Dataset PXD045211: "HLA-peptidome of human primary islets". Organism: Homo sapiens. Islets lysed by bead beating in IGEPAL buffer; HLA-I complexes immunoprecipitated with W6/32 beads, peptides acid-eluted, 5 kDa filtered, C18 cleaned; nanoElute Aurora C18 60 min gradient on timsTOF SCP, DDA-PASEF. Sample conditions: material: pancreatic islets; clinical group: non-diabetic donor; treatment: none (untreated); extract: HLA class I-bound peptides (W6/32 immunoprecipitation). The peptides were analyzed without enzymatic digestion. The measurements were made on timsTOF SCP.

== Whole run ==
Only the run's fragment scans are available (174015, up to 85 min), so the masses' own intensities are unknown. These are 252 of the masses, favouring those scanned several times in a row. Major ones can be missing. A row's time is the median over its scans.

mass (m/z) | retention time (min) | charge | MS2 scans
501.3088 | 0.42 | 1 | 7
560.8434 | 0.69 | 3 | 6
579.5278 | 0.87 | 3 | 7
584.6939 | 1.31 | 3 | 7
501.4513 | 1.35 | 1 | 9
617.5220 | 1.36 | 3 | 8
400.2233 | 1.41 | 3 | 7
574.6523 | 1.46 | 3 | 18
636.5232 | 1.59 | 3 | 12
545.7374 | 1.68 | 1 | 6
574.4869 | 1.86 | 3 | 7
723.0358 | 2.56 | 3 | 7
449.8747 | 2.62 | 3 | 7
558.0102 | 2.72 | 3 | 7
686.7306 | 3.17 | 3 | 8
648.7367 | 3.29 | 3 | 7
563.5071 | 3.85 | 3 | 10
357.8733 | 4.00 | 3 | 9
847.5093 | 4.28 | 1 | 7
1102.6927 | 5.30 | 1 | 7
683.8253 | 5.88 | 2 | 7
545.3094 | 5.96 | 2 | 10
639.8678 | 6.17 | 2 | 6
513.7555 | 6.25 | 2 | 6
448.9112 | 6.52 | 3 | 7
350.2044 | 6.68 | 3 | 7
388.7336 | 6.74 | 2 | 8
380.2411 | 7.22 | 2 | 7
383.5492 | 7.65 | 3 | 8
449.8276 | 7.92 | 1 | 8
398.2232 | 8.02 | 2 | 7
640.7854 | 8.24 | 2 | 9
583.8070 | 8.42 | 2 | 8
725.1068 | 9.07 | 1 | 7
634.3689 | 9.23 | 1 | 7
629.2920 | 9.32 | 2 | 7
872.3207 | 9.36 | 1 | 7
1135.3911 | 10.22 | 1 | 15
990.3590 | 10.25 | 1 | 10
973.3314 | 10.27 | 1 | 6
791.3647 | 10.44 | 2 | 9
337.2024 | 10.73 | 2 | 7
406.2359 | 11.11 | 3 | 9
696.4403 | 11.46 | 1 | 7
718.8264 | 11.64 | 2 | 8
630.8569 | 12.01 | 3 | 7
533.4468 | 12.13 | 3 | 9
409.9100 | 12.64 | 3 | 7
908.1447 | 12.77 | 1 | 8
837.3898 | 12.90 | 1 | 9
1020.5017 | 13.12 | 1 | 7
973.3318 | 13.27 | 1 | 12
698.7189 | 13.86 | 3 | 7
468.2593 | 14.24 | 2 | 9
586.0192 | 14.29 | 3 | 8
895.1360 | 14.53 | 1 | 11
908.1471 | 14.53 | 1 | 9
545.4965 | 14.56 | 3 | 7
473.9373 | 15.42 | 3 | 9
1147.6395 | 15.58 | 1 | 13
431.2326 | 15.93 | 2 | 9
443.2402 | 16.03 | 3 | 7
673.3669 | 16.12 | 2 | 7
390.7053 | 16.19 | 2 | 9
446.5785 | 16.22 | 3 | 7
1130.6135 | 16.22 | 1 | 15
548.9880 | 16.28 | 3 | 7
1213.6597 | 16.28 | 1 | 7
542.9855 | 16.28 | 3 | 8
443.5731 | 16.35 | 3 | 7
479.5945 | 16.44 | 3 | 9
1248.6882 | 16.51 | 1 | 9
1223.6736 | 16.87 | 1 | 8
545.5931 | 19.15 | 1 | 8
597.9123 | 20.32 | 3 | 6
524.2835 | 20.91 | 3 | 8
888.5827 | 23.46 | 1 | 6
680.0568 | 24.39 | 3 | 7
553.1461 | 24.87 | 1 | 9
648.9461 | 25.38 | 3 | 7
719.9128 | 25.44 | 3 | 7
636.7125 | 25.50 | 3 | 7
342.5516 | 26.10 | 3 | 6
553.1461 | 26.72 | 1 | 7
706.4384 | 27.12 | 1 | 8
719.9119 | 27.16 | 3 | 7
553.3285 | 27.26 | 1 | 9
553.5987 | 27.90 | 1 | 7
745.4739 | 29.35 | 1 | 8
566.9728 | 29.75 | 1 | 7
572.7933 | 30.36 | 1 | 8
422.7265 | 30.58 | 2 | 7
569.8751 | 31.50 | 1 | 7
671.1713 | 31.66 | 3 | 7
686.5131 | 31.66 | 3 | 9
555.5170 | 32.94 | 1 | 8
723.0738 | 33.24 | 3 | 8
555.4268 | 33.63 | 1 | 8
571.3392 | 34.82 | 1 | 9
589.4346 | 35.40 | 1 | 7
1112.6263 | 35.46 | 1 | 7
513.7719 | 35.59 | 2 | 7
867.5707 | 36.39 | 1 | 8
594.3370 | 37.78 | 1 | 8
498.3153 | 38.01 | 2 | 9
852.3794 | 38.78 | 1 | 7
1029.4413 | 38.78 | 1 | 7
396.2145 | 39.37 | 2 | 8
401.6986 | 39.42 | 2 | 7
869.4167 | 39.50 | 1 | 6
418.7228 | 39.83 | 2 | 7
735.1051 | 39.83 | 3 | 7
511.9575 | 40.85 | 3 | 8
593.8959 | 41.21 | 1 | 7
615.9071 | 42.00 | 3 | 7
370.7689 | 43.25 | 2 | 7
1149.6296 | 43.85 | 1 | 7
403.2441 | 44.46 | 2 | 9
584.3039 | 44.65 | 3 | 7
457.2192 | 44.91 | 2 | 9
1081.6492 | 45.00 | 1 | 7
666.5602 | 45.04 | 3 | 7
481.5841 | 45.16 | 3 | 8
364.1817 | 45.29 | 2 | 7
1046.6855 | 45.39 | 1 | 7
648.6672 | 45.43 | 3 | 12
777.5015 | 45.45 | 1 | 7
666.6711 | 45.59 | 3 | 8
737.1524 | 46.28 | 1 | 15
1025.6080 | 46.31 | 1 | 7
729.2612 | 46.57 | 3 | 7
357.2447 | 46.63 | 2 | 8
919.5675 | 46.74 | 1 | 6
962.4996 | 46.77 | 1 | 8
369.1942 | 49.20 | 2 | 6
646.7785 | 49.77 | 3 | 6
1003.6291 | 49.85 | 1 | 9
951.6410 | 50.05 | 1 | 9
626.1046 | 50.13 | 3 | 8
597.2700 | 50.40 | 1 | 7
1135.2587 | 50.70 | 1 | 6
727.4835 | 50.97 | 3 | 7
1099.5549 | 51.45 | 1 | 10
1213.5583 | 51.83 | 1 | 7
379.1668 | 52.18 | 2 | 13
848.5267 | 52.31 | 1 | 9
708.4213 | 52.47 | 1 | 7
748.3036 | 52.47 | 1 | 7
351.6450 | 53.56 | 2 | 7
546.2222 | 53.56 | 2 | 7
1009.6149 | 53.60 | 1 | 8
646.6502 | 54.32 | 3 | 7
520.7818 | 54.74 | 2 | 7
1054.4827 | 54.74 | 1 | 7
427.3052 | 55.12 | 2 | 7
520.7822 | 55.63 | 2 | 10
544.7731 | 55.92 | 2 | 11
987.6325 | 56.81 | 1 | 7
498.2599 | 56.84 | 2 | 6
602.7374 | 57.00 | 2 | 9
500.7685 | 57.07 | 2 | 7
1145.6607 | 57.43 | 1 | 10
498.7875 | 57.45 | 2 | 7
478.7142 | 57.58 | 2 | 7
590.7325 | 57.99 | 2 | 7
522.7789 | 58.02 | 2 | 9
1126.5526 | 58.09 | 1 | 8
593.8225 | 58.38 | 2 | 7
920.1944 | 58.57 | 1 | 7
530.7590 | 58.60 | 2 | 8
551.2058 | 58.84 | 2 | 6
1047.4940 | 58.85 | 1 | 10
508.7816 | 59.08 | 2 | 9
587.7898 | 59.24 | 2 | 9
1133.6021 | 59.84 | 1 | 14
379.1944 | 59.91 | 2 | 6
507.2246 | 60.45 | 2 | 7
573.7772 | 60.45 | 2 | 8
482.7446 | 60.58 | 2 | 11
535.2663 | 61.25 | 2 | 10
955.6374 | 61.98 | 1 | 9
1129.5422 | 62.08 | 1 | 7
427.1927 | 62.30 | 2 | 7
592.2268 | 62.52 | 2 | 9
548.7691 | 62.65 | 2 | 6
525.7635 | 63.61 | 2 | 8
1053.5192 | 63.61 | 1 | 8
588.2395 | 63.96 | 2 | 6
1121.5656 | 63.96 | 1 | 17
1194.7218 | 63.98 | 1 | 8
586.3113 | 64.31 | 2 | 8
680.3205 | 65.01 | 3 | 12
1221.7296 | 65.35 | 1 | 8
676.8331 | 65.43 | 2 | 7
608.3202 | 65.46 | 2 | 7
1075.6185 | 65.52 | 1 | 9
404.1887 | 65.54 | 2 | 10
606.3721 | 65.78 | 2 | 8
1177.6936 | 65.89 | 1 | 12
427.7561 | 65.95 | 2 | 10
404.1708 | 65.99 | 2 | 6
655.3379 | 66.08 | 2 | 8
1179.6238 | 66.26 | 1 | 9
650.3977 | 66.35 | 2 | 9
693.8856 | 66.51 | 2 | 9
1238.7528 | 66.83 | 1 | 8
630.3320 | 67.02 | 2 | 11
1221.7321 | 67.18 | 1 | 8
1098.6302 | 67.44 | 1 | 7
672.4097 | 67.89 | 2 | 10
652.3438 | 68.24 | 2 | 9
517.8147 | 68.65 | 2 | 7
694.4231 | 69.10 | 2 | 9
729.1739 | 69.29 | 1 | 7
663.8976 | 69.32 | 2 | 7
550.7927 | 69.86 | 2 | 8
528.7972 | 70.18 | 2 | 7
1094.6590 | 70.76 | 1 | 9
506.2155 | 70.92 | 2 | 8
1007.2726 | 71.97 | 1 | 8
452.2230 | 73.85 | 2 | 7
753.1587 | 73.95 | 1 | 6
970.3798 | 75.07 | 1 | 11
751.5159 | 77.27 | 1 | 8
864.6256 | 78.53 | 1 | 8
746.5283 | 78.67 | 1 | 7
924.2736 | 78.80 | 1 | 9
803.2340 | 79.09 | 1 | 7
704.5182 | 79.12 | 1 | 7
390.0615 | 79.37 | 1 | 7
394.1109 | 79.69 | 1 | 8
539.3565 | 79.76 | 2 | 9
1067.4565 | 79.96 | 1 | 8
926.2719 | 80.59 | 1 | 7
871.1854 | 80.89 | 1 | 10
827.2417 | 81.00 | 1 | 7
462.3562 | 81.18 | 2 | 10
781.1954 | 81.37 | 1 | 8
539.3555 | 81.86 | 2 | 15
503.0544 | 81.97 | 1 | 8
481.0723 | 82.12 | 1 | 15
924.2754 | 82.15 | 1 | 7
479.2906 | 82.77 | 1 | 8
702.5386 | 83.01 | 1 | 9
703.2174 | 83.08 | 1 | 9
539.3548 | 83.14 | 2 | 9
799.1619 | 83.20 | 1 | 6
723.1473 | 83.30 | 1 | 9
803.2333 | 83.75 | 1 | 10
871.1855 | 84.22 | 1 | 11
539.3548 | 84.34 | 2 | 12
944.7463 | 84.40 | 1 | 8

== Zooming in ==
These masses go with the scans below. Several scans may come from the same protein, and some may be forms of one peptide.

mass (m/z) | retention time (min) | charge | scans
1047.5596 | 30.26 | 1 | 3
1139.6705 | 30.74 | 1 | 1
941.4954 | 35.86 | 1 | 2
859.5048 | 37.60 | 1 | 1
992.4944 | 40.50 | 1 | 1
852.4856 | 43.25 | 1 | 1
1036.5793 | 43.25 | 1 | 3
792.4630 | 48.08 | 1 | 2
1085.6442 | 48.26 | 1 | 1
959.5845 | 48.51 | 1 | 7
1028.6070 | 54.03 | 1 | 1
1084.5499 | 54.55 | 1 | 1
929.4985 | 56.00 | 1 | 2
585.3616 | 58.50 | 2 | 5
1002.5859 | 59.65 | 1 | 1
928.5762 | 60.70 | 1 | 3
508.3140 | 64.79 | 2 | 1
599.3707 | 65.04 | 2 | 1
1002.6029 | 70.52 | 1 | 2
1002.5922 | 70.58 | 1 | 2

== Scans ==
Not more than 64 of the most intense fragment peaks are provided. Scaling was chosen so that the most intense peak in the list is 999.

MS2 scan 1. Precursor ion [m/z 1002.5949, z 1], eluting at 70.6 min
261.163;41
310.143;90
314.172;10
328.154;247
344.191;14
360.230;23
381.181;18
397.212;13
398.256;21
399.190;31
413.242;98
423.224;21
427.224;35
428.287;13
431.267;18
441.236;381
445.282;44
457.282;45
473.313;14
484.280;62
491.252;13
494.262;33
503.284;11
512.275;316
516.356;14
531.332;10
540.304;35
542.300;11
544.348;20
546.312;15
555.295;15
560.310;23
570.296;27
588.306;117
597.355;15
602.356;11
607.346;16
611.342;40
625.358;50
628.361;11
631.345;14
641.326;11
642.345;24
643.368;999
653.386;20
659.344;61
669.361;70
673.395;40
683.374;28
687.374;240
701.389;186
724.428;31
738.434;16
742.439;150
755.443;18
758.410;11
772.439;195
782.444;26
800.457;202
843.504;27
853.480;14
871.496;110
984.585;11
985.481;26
Suggested sequence: FLVPTEIAL [almost certain]
Peak identities:
- 261.16: b2
- 310.14: int(PTE-H2O)
- 314.17: int(EIA)
- 328.15: int(PTE)
- 360.23: b3
- 427.22: int(VPTE)
- 441.24: int(PTEI)
- 457.28: b4
- 512.28: int(PTEIA)
- 546.31: y5
- 625.36: y6-H2O
- 643.37: y6
- 669.36: b6-H2O
- 687.37: b6
- 724.43: y7-H2O
- 742.44: y7
- 782.44: b7-H2O
- 800.46: b7
- 843.50: a8
- 853.48: b8-H2O
- 871.50: b8
- 984.59: precursor-H2O

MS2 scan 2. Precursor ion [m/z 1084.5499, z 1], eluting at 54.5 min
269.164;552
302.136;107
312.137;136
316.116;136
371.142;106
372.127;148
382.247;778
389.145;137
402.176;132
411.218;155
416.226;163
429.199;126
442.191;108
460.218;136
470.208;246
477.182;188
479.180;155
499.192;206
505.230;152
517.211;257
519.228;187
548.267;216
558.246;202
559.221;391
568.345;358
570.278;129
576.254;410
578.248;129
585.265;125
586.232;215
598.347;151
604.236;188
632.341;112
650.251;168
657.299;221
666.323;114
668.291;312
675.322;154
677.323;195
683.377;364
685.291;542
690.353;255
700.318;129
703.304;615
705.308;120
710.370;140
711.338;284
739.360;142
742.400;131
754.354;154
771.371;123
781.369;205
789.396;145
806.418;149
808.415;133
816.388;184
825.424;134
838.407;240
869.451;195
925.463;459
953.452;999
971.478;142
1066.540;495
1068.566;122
Suggested sequence: SQWDSVLHI [almost certain]
Peak identities:
- 269.16: y2
- 302.14: int(DSV)
- 382.25: y3
- 389.15: int(WDS)
- 402.18: b3
- 499.19: b4-H2O
- 517.21: b4
- 568.35: y5
- 586.23: b5-H2O
- 604.24: b5
- 683.38: y6
- 685.29: b6-H2O
- 703.30: b6
- 816.39: b7
- 869.45: y7
- 925.46: a8
- 953.45: b8
- 1066.54: precursor-H2O

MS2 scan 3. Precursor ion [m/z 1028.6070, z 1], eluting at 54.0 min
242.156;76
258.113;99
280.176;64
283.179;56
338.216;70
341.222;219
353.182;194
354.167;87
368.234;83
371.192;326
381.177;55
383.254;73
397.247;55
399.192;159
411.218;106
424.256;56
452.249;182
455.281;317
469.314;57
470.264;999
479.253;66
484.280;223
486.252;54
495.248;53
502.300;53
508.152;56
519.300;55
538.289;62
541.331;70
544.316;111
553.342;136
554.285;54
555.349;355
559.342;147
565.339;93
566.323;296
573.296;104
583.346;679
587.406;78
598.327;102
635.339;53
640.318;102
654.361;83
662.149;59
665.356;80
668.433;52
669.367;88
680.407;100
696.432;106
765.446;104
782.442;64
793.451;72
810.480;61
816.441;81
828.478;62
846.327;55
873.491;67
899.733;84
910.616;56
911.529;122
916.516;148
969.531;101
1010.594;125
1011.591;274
Suggested sequence: VIQELINTV [almost certain]
Peak identities:
- 242.16: int(IQ)
- 258.11: int(QE)
- 341.22: b3
- 353.18: int(IQE-H2O)
- 371.19: int(IQE)
- 452.25: b4-H2O
- 470.26: b4
- 484.28: int(IQEL)
- 541.33: y5-H2O
- 555.35: a5
- 559.34: y5
- 565.34: b5-H2O
- 566.32: b5-NH3
- 583.35: b5
- 668.43: a6
- 696.43: b6
- 793.45: b7-NH3
- 810.48: b7
- 816.44: y7
- 911.53: b8
- 1010.59: precursor-H2O
- 1011.59: precursor-NH3

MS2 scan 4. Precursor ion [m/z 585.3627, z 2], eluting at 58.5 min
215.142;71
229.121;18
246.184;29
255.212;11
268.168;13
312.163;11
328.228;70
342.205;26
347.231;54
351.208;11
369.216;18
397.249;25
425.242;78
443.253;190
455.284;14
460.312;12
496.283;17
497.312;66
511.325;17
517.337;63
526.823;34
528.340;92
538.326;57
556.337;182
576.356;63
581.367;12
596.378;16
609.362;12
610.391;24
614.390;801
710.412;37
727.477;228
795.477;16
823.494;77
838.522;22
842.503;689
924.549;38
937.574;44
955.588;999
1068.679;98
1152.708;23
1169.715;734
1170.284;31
Suggested sequence: TLIDLPGITKV [almost certain]
Peak identities:
- 215.14: b2
- 229.12: int(ID)
- 246.18: y2
- 268.17: int(LPG)
- 328.23: b3
- 342.21: int(LID)
- 347.23: y3
- 369.22: int(PGIT)
- 425.24: b4-H2O
- 443.25: b4
- 455.28: int(LIDL)
- 460.31: y4
- 497.31: int(PGITK)
- 517.34: y5
- 526.82: b10++
- 528.34: a5
- 538.33: b5-H2O
- 556.34: b5
- 576.36: precursor-H2O++
- 596.38: y6-H2O
- 614.39: y6
- 710.41: b7
- 727.48: y7
- 823.49: b8
- 842.50: y8
- 924.55: b9
- 937.57: y9-H2O
- 955.59: y9
- 1068.68: y10
- 1169.72: precursor

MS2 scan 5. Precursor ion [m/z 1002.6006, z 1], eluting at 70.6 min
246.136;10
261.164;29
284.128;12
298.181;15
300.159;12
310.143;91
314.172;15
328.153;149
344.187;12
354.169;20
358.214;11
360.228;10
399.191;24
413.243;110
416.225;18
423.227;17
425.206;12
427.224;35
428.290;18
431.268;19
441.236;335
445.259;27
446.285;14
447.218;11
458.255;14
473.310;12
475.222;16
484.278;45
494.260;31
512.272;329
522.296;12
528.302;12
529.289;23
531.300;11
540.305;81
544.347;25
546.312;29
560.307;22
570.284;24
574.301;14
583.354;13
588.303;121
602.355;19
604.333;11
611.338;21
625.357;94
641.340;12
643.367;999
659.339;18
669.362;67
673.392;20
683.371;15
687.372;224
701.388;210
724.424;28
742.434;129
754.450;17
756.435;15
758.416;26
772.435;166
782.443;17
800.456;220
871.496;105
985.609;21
The same precursor as scan 1 and at about the same time. Recurring here: scan 1's b3, b6, b7, b8, y5, y6 and y7.
Suggested sequence: FLVPTEIAL [almost certain]
Peak identities:
- 298.18: int(VPT)
- 310.14: int(PTE-H2O)
- 314.17: int(EIA)
- 328.15: int(PTE)
- 344.19: int(TEI)
- 360.23: b3
- 427.22: int(VPTE)
- 441.24: int(PTEI)
- 512.27: int(PTEIA)
- 528.30: y5-H2O
- 546.31: y5
- 625.36: y6-H2O
- 643.37: y6
- 669.36: b6-H2O
- 687.37: b6
- 724.42: y7-H2O
- 742.43: y7
- 782.44: b7-H2O
- 800.46: b7
- 871.50: b8

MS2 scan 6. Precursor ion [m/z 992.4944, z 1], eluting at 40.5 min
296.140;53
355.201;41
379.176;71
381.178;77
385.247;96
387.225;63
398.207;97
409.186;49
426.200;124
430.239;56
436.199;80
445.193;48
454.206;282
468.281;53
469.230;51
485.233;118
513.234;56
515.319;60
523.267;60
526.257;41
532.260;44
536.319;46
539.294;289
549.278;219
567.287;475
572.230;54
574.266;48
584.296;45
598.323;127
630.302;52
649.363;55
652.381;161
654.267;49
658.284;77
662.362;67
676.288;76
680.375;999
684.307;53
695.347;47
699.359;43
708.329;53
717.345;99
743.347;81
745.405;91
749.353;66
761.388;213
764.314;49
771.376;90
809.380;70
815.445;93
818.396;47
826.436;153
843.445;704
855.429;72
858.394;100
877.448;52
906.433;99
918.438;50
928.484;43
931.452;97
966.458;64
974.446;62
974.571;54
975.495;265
Suggested sequence: HGTTGILYM [almost certain]
Peak identities:
- 296.14: b3
- 379.18: b4-H2O
- 385.25: int(TGIL)
- 426.20: y3
- 436.20: b5-H2O
- 454.21: b5
- 539.29: y4
- 549.28: b6-H2O
- 567.29: b6
- 652.38: a7
- 662.36: b7-H2O
- 680.38: b7
- 815.45: a8
- 843.45: b8
- 855.43: y8
- 975.50: precursor-NH3

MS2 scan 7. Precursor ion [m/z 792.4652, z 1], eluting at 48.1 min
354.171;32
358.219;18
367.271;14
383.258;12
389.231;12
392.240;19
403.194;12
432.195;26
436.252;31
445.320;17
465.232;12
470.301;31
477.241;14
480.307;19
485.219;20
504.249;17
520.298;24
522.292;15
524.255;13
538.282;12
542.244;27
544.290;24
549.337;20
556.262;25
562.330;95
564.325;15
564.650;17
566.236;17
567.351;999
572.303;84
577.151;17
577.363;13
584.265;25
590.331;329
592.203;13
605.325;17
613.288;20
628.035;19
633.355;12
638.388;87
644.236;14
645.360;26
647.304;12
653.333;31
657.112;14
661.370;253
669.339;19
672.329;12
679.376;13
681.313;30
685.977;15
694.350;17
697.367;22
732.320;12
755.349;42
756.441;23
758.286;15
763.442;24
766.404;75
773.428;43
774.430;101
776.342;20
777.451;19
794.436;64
Suggested sequence: GPAPPGLAI [highly likely]; or PQPLPGAL [less likely]
Peak identities, taking the likeliest candidate:
- 436.25: int(PPGLA)
- 470.30: y5
- 477.24: b6
- 562.33: a7
- 567.35: y6
- 590.33: b7
- 638.39: y7
- 661.37: b8

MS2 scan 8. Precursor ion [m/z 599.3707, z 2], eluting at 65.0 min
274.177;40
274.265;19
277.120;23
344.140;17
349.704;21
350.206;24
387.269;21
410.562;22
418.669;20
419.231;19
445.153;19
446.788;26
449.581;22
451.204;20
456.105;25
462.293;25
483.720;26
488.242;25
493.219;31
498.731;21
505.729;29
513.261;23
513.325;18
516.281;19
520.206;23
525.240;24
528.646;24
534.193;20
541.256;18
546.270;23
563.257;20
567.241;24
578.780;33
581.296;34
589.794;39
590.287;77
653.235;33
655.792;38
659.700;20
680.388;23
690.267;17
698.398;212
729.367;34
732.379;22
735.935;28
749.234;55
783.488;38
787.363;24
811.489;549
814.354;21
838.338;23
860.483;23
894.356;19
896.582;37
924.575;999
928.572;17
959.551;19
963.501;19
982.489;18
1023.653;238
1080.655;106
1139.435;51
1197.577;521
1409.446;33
Suggested sequence: RLPMSIIIVGV [almost certain]
Peak identities:
- 274.18: y3
- 349.70: b6++
- 350.21: b3-NH3
- 387.27: y4
- 680.39: b6-H2O
- 698.40: b6
- 783.49: a7
- 811.49: b7
- 896.58: a8
- 924.58: b8
- 928.57: y9
- 1023.65: b9
- 1080.66: b10

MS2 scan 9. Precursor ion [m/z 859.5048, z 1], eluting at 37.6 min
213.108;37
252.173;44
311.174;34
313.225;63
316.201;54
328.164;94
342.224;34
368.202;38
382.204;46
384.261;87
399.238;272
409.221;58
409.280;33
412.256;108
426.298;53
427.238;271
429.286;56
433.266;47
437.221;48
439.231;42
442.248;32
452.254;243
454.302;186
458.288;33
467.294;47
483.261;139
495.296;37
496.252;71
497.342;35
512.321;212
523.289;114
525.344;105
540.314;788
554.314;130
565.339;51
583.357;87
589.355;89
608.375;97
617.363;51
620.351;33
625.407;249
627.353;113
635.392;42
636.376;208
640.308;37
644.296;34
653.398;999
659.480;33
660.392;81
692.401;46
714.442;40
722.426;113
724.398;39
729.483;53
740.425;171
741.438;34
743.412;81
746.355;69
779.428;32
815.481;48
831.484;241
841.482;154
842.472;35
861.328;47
Suggested sequence: AQAGVLIST [almost certain]
Peak identities:
- 328.16: b4
- 409.22: b5-H2O
- 433.27: y4
- 512.32: a6
- 523.29: b6-NH3
- 540.31: b6
- 589.36: y6
- 625.41: a7
- 635.39: b7-H2O
- 636.38: b7-NH3
- 653.40: b7
- 660.39: y7
- 722.43: b8-H2O
- 740.43: b8
- 741.44: b8 iso1
- 841.48: precursor-H2O
- 842.47: precursor-H2O iso1

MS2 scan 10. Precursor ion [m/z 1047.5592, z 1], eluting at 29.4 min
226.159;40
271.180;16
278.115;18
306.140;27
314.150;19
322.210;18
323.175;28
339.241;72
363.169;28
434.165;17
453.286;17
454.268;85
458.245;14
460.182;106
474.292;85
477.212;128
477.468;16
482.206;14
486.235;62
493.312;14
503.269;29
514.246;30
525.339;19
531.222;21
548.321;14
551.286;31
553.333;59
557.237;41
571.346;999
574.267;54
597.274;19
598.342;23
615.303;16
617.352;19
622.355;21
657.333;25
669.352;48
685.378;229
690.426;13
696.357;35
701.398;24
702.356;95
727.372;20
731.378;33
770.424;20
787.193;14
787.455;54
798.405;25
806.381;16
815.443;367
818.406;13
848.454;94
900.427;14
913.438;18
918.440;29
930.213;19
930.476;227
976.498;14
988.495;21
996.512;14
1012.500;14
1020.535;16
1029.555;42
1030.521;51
Suggested sequence: AQYNPKLDV [almost certain]
Peak identities:
- 226.16: int(PK)
- 278.12: int(YN)
- 339.24: int(PKL)
- 363.17: b3
- 453.29: int(NPKL)
- 454.27: int(PKLD)
- 460.18: b4-NH3
- 474.29: y4
- 477.21: b4
- 503.27: int(YNPK)
- 553.33: y5-H2O
- 557.24: b5-NH3
- 571.35: y5
- 574.27: b5
- 685.38: y6
- 702.36: b6
- 787.46: a7
- 798.41: b7-NH3
- 815.44: b7
- 848.45: y7
- 913.44: b8-NH3
- 930.48: b8
- 976.50: y8
- 1029.56: precursor-H2O
- 1030.52: precursor-NH3

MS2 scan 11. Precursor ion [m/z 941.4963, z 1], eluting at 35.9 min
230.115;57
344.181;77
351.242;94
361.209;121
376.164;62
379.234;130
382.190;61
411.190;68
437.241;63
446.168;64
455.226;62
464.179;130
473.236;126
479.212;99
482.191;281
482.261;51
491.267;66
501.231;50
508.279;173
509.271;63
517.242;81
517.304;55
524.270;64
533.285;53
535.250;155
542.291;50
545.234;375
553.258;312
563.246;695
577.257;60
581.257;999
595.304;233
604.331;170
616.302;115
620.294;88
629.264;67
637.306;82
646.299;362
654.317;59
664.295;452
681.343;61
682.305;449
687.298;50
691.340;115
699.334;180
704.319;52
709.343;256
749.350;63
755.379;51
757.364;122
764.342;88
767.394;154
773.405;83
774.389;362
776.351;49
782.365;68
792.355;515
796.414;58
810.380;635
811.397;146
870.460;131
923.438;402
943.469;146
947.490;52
Suggested sequence: APPIESNTL [almost certain]
Peak identities:
- 351.24: a4
- 361.21: b4-H2O
- 379.23: b4
- 437.24: int(PPIE)
- 508.28: b5
- 524.27: int(PPIES)
- 563.25: y5
- 595.30: b6
- 691.34: b7-H2O
- 709.34: b7
- 755.38: y7-H2O
- 773.41: y7
- 810.38: b8
- 811.40: b8 iso1
- 870.46: y8

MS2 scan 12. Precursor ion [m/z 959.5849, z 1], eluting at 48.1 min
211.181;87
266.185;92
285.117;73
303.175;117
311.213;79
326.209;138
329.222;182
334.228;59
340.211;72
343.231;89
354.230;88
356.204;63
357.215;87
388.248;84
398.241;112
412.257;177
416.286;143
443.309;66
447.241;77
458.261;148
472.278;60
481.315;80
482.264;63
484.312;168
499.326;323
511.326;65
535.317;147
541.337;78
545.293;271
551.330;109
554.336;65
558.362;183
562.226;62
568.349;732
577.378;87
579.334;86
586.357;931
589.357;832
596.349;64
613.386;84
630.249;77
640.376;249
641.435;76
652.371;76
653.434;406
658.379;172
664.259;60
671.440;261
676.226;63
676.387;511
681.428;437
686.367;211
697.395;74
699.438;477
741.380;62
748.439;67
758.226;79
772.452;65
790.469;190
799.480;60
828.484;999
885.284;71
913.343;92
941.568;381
Suggested sequence: GLLSKSLEL [almost certain]
Peak identities:
- 311.21: int(LSK-H2O)
- 329.22: int(LSK)
- 458.26: int(KSLE)
- 481.32: b5-H2O
- 499.33: b5
- 558.36: a6
- 568.35: b6-H2O
- 586.36: b6
- 589.36: y5
- 658.38: y6-H2O
- 671.44: a7
- 676.39: y6
- 681.43: b7-H2O
- 699.44: b7
- 772.45: y7-NH3
- 828.48: b8
- 941.57: precursor-H2O

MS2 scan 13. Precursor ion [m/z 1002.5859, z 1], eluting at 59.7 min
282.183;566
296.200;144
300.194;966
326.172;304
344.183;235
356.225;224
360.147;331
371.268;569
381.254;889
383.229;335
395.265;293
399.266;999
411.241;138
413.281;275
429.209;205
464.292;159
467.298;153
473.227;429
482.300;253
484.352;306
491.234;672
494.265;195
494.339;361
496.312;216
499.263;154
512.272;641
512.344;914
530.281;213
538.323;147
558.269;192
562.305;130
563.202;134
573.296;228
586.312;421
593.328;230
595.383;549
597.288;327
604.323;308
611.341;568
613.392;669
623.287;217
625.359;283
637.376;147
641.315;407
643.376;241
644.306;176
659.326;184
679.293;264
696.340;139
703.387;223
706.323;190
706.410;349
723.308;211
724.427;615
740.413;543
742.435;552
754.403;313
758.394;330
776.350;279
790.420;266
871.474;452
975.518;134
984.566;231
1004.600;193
Suggested sequence: VLSVITEEL [almost certain]
Peak identities:
- 300.19: b3
- 326.17: int(ITE-H2O)
- 344.18: int(ITE)
- 381.25: b4-H2O
- 413.28: int(LSVI)
- 473.23: y4-H2O
- 484.35: a5
- 491.23: y4
- 494.34: b5-H2O
- 512.34: b5
- 586.31: y5-H2O
- 595.38: b6-H2O
- 604.32: y5
- 613.39: b6
- 703.39: y6
- 724.43: b7-H2O
- 742.44: b7
- 790.42: y7
- 871.47: b8
- 984.57: precursor-H2O

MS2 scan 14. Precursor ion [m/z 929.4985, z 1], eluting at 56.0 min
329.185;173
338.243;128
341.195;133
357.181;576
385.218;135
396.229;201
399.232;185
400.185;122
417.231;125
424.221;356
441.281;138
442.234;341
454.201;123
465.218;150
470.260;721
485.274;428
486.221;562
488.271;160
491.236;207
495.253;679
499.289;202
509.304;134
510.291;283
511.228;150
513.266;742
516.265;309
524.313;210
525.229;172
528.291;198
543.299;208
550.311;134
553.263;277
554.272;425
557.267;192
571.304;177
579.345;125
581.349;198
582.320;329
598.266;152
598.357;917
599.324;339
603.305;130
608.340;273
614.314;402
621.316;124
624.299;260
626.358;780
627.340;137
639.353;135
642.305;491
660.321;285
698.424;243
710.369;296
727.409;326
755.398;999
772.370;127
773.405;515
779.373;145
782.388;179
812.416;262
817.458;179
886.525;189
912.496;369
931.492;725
Suggested sequence: RLGDEAIGV [highly likely]
Peak identities:
- 424.22: b4-H2O
- 442.23: b4
- 470.26: y5-H2O
- 488.27: y5
- 553.26: b5-H2O
- 554.27: b5-NH3
- 571.30: b5
- 603.31: y6
- 624.30: b6-H2O
- 642.31: b6
- 660.32: y7
- 727.41: a7
- 755.40: b7
- 773.41: y8
- 812.42: b8
- 912.50: precursor-NH3

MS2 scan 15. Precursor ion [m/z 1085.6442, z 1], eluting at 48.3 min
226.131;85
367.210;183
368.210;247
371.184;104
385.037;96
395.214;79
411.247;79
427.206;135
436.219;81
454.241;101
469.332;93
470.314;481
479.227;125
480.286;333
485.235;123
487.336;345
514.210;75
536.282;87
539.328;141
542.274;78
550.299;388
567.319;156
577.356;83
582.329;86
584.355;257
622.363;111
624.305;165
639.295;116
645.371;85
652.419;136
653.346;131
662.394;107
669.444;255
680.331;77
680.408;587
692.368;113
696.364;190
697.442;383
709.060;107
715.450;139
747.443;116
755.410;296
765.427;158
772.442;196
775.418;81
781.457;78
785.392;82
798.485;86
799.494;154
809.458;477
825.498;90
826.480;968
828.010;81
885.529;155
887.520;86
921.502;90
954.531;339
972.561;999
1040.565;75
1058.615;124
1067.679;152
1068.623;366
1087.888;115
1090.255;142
Suggested sequence: SLIRNLEQL [almost certain]
Peak identities:
- 470.31: b4
- 485.24: int(NLEQ)
- 567.32: b5-NH3
- 584.36: b5
- 669.44: a6
- 680.41: b6-NH3
- 697.44: b6
- 755.41: y6-NH3
- 772.44: y6
- 798.49: a7
- 809.46: b7-NH3
- 826.48: b7
- 885.53: y7
- 954.53: b8
- 1068.62: precursor-NH3

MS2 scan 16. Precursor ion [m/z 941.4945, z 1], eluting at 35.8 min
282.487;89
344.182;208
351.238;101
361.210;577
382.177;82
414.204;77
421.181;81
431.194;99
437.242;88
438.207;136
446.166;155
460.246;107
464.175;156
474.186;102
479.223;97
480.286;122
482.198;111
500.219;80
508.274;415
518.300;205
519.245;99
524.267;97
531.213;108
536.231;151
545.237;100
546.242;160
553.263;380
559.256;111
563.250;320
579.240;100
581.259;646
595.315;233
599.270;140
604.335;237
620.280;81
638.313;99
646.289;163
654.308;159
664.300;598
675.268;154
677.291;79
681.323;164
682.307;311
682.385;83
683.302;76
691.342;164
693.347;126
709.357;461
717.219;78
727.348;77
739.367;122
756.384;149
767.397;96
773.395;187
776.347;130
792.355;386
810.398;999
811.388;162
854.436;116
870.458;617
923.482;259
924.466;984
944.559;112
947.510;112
The same precursor as scan 11 and at about the same time. Recurring here: scan 11's b5, b6, b7, b8, y5, y7 and y8.
Suggested sequence: APPIESNTL [almost certain]
Peak identities:
- 361.21: b4-H2O
- 437.24: int(PPIE)
- 480.29: a5
- 508.27: b5
- 524.27: int(PPIES)
- 545.24: y5-H2O
- 546.24: y5-NH3
- 563.25: y5
- 595.32: b6
- 638.31: int(PPIESN)
- 691.34: b7-H2O
- 709.36: b7
- 756.38: y7-NH3
- 773.40: y7
- 810.40: b8
- 811.39: b8 iso1
- 870.46: y8
- 923.48: precursor-H2O
- 924.47: precursor-NH3

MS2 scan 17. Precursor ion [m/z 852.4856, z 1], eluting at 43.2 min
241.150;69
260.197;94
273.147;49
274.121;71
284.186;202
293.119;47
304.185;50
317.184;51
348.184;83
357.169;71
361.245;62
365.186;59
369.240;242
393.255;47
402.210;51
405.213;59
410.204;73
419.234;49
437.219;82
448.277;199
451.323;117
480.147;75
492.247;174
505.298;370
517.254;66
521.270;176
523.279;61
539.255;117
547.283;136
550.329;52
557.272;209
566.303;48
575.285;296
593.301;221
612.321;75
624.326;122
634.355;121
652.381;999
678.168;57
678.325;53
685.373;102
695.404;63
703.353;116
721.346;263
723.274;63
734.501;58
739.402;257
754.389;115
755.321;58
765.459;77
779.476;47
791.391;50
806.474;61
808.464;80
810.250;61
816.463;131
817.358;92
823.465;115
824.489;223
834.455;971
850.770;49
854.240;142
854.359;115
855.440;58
Suggested sequence: SLFGSTKL [almost certain]
Peak identities:
- 260.20: y2
- 317.18: int(STK)
- 361.25: y3
- 405.21: b4
- 448.28: y4
- 492.25: b5
- 505.30: y5
- 575.29: b6-H2O
- 593.30: b6
- 634.36: y6-H2O
- 765.46: y7

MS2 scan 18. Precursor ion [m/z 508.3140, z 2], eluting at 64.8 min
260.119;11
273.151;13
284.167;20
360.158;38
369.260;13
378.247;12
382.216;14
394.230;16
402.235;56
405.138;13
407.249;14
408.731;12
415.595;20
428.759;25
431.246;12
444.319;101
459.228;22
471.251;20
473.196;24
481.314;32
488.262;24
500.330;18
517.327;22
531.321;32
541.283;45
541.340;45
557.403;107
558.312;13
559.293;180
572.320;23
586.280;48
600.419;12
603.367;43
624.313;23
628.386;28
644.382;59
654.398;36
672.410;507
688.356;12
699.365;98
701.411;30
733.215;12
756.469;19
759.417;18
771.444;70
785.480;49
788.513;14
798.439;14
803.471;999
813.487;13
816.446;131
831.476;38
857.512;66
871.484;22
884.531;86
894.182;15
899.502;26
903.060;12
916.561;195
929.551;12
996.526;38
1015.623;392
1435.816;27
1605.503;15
Suggested sequence: VLMDLKALL [almost certain]
Peak identities:
- 360.16: int(LMD)
- 402.24: y7++
- 444.32: y4
- 459.23: b4
- 488.26: int(MDLK)
- 557.40: y5
- 771.44: b7
- 803.47: y7
- 884.53: b8
- 916.56: y8
- 1015.62: precursor

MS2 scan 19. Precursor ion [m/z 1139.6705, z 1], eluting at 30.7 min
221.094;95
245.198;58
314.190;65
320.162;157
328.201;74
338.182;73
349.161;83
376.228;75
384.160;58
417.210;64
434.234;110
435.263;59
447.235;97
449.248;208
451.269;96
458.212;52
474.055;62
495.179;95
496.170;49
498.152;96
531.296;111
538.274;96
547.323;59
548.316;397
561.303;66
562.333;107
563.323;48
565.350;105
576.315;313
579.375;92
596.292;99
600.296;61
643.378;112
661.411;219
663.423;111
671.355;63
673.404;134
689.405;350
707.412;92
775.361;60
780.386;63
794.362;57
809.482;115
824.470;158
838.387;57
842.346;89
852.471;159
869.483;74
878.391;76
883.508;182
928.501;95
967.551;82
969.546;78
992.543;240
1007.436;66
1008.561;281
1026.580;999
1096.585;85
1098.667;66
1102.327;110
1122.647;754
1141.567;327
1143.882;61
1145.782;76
Suggested sequence: KQGYVIYRI [almost certain]
Peak identities:
- 314.19: b3
- 320.16: int(GYV)
- 376.23: int(YVI)
- 451.27: y3
- 547.32: y4-NH3
- 548.32: a5
- 576.32: b5
- 661.41: a6
- 663.42: y5
- 689.41: b6
- 809.48: y6-NH3
- 824.47: a7
- 852.47: b7
- 883.51: y7
- 1008.56: b8
- 1122.65: precursor-NH3

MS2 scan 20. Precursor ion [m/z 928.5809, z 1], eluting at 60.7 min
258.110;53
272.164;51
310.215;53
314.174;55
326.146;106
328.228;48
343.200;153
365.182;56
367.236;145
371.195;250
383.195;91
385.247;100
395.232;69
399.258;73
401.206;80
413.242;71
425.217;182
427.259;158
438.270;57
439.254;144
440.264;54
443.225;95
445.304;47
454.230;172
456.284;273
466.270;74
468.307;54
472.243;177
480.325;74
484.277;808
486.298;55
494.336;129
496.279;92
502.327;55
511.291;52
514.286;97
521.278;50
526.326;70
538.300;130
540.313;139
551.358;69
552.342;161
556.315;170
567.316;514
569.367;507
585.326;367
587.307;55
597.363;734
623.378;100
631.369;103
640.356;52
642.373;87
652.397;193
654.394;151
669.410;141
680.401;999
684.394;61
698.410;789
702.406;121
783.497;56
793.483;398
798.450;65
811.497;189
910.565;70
Suggested sequence: ILAEGITIV [almost certain]
Peak identities:
- 258.11: int(AEG)
- 272.16: int(GIT)
- 310.22: int(ITI-H2O)
- 314.17: int(LAE)
- 328.23: int(ITI)
- 371.20: int(LAEG)
- 385.25: int(GITI)
- 399.26: a4
- 401.21: int(EGIT)
- 427.26: b4
- 445.30: y4
- 456.28: a5
- 466.27: b5-H2O
- 484.28: b5
- 502.33: y5
- 569.37: a6
- 597.36: b6
- 631.37: y6
- 680.40: b7-H2O
- 684.39: y7-H2O
- 698.41: b7
- 702.41: y7
- 783.50: a8
- 793.48: b8-H2O
- 811.50: b8
- 910.57: precursor-H2O

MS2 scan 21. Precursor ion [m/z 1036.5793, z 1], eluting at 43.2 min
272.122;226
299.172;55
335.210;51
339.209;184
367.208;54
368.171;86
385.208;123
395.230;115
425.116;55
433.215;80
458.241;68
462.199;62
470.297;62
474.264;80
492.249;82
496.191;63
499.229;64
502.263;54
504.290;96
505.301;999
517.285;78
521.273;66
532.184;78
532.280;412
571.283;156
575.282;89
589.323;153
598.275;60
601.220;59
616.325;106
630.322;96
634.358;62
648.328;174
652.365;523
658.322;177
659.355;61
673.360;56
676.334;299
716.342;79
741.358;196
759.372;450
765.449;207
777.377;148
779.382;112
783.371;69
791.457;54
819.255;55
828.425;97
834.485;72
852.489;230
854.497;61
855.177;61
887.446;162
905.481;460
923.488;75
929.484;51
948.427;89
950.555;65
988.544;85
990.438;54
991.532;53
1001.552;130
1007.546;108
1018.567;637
Against scan 17, the neutral mass is about 184.09 Da heavier. Shared peaks include scan 17's y5 and y7. Shifted by that mass: scan 17's b5 to 676.33 (b7 here), b6 to 777.38 (b8 here).
Suggested sequence: SPSLFGSTKL [almost certain]
Peak identities:
- 272.12: b3
- 385.21: b4
- 502.26: int(PSLFG)
- 504.29: a5
- 505.30: y5
- 532.28: b5
- 571.28: b6-H2O
- 634.36: y6-H2O
- 648.33: a7
- 652.37: y6
- 658.32: b7-H2O
- 676.33: b7
- 759.37: b8-H2O
- 765.45: y7
- 777.38: b8
- 834.49: y8-H2O
- 852.49: y8
- 887.45: b9-H2O
- 905.48: b9
- 1018.57: precursor-H2O

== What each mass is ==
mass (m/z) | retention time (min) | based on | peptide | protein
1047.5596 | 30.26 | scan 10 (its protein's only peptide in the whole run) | AQYNPKLDV | PIK3R3 (or a close relative) (rests on one peptide)
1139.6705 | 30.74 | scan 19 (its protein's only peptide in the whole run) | KQGYVIYRI | RPL15 (rests on one peptide)
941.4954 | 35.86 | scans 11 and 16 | APPIESNTL | FBXO11
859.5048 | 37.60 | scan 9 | AQAGVLIST | FBXO11
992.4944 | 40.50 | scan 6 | HGTTGILYM | MALL
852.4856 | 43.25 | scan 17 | SLFGSTKL | NUP50
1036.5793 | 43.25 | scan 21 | SPSLFGSTKL | NUP50
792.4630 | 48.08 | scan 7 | GPAPPGLAI | CCDC149
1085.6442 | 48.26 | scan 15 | SLIRNLEQL | STXBP2
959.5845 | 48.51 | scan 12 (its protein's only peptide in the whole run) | GLLSKSLEL | MCF2L (rests on one peptide)
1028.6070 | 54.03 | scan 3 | VIQELINTV | DNM2 (or a close relative)
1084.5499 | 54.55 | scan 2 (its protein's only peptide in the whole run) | SQWDSVLHI | GTF2IRD2 (or a close relative) (rests on one peptide)
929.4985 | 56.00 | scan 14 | RLGDEAIGV | CCDC149
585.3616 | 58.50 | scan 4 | TLIDLPGITKV | DNM2 (or a close relative)
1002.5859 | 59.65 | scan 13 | VLSVITEEL | TRMT1
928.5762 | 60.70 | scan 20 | ILAEGITIV | STXBP2
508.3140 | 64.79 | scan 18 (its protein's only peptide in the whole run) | VLMDLKALL | DDX41 (rests on one peptide)
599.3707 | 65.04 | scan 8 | RLPMSIIIVGV | CPNE3 (or a close relative)
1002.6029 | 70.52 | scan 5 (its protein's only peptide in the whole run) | FLVPTEIAL | CEL (rests on one peptide)
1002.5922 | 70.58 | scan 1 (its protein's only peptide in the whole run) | FLVPTEIAL | CEL (rests on one peptide)

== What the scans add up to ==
- Scans 3 and 4: 2 peptides of Dynamin-2 (DNM2, P50570). These scans cover residues 133-143 and 431-439 of its 870 residues. Each could also come from a close relative.
- Scans 7 and 14: 2 peptides of Coiled-coil domain-containing protein 149 (CCDC149, Q6ZUS6). These scans cover residues 79-87 and 424-432 of its 474 residues.
- Scans 9, 11 and 16: 2 peptides of F-box only protein 11 (FBXO11, Q86XK2). These scans cover residues 754-762 and 916-924 of its 927 residues.
- Scans 15 and 20: 2 peptides of Syntaxin-binding protein 2 (STXBP2, Q15833). These scans cover residues 50-58 and 436-444 of its 593 residues.
- Scans 17 and 21: 2 peptides of Nuclear pore complex protein Nup50 (NUP50, Q9UKX7). These scans cover residues 221-230 of its 468 residues.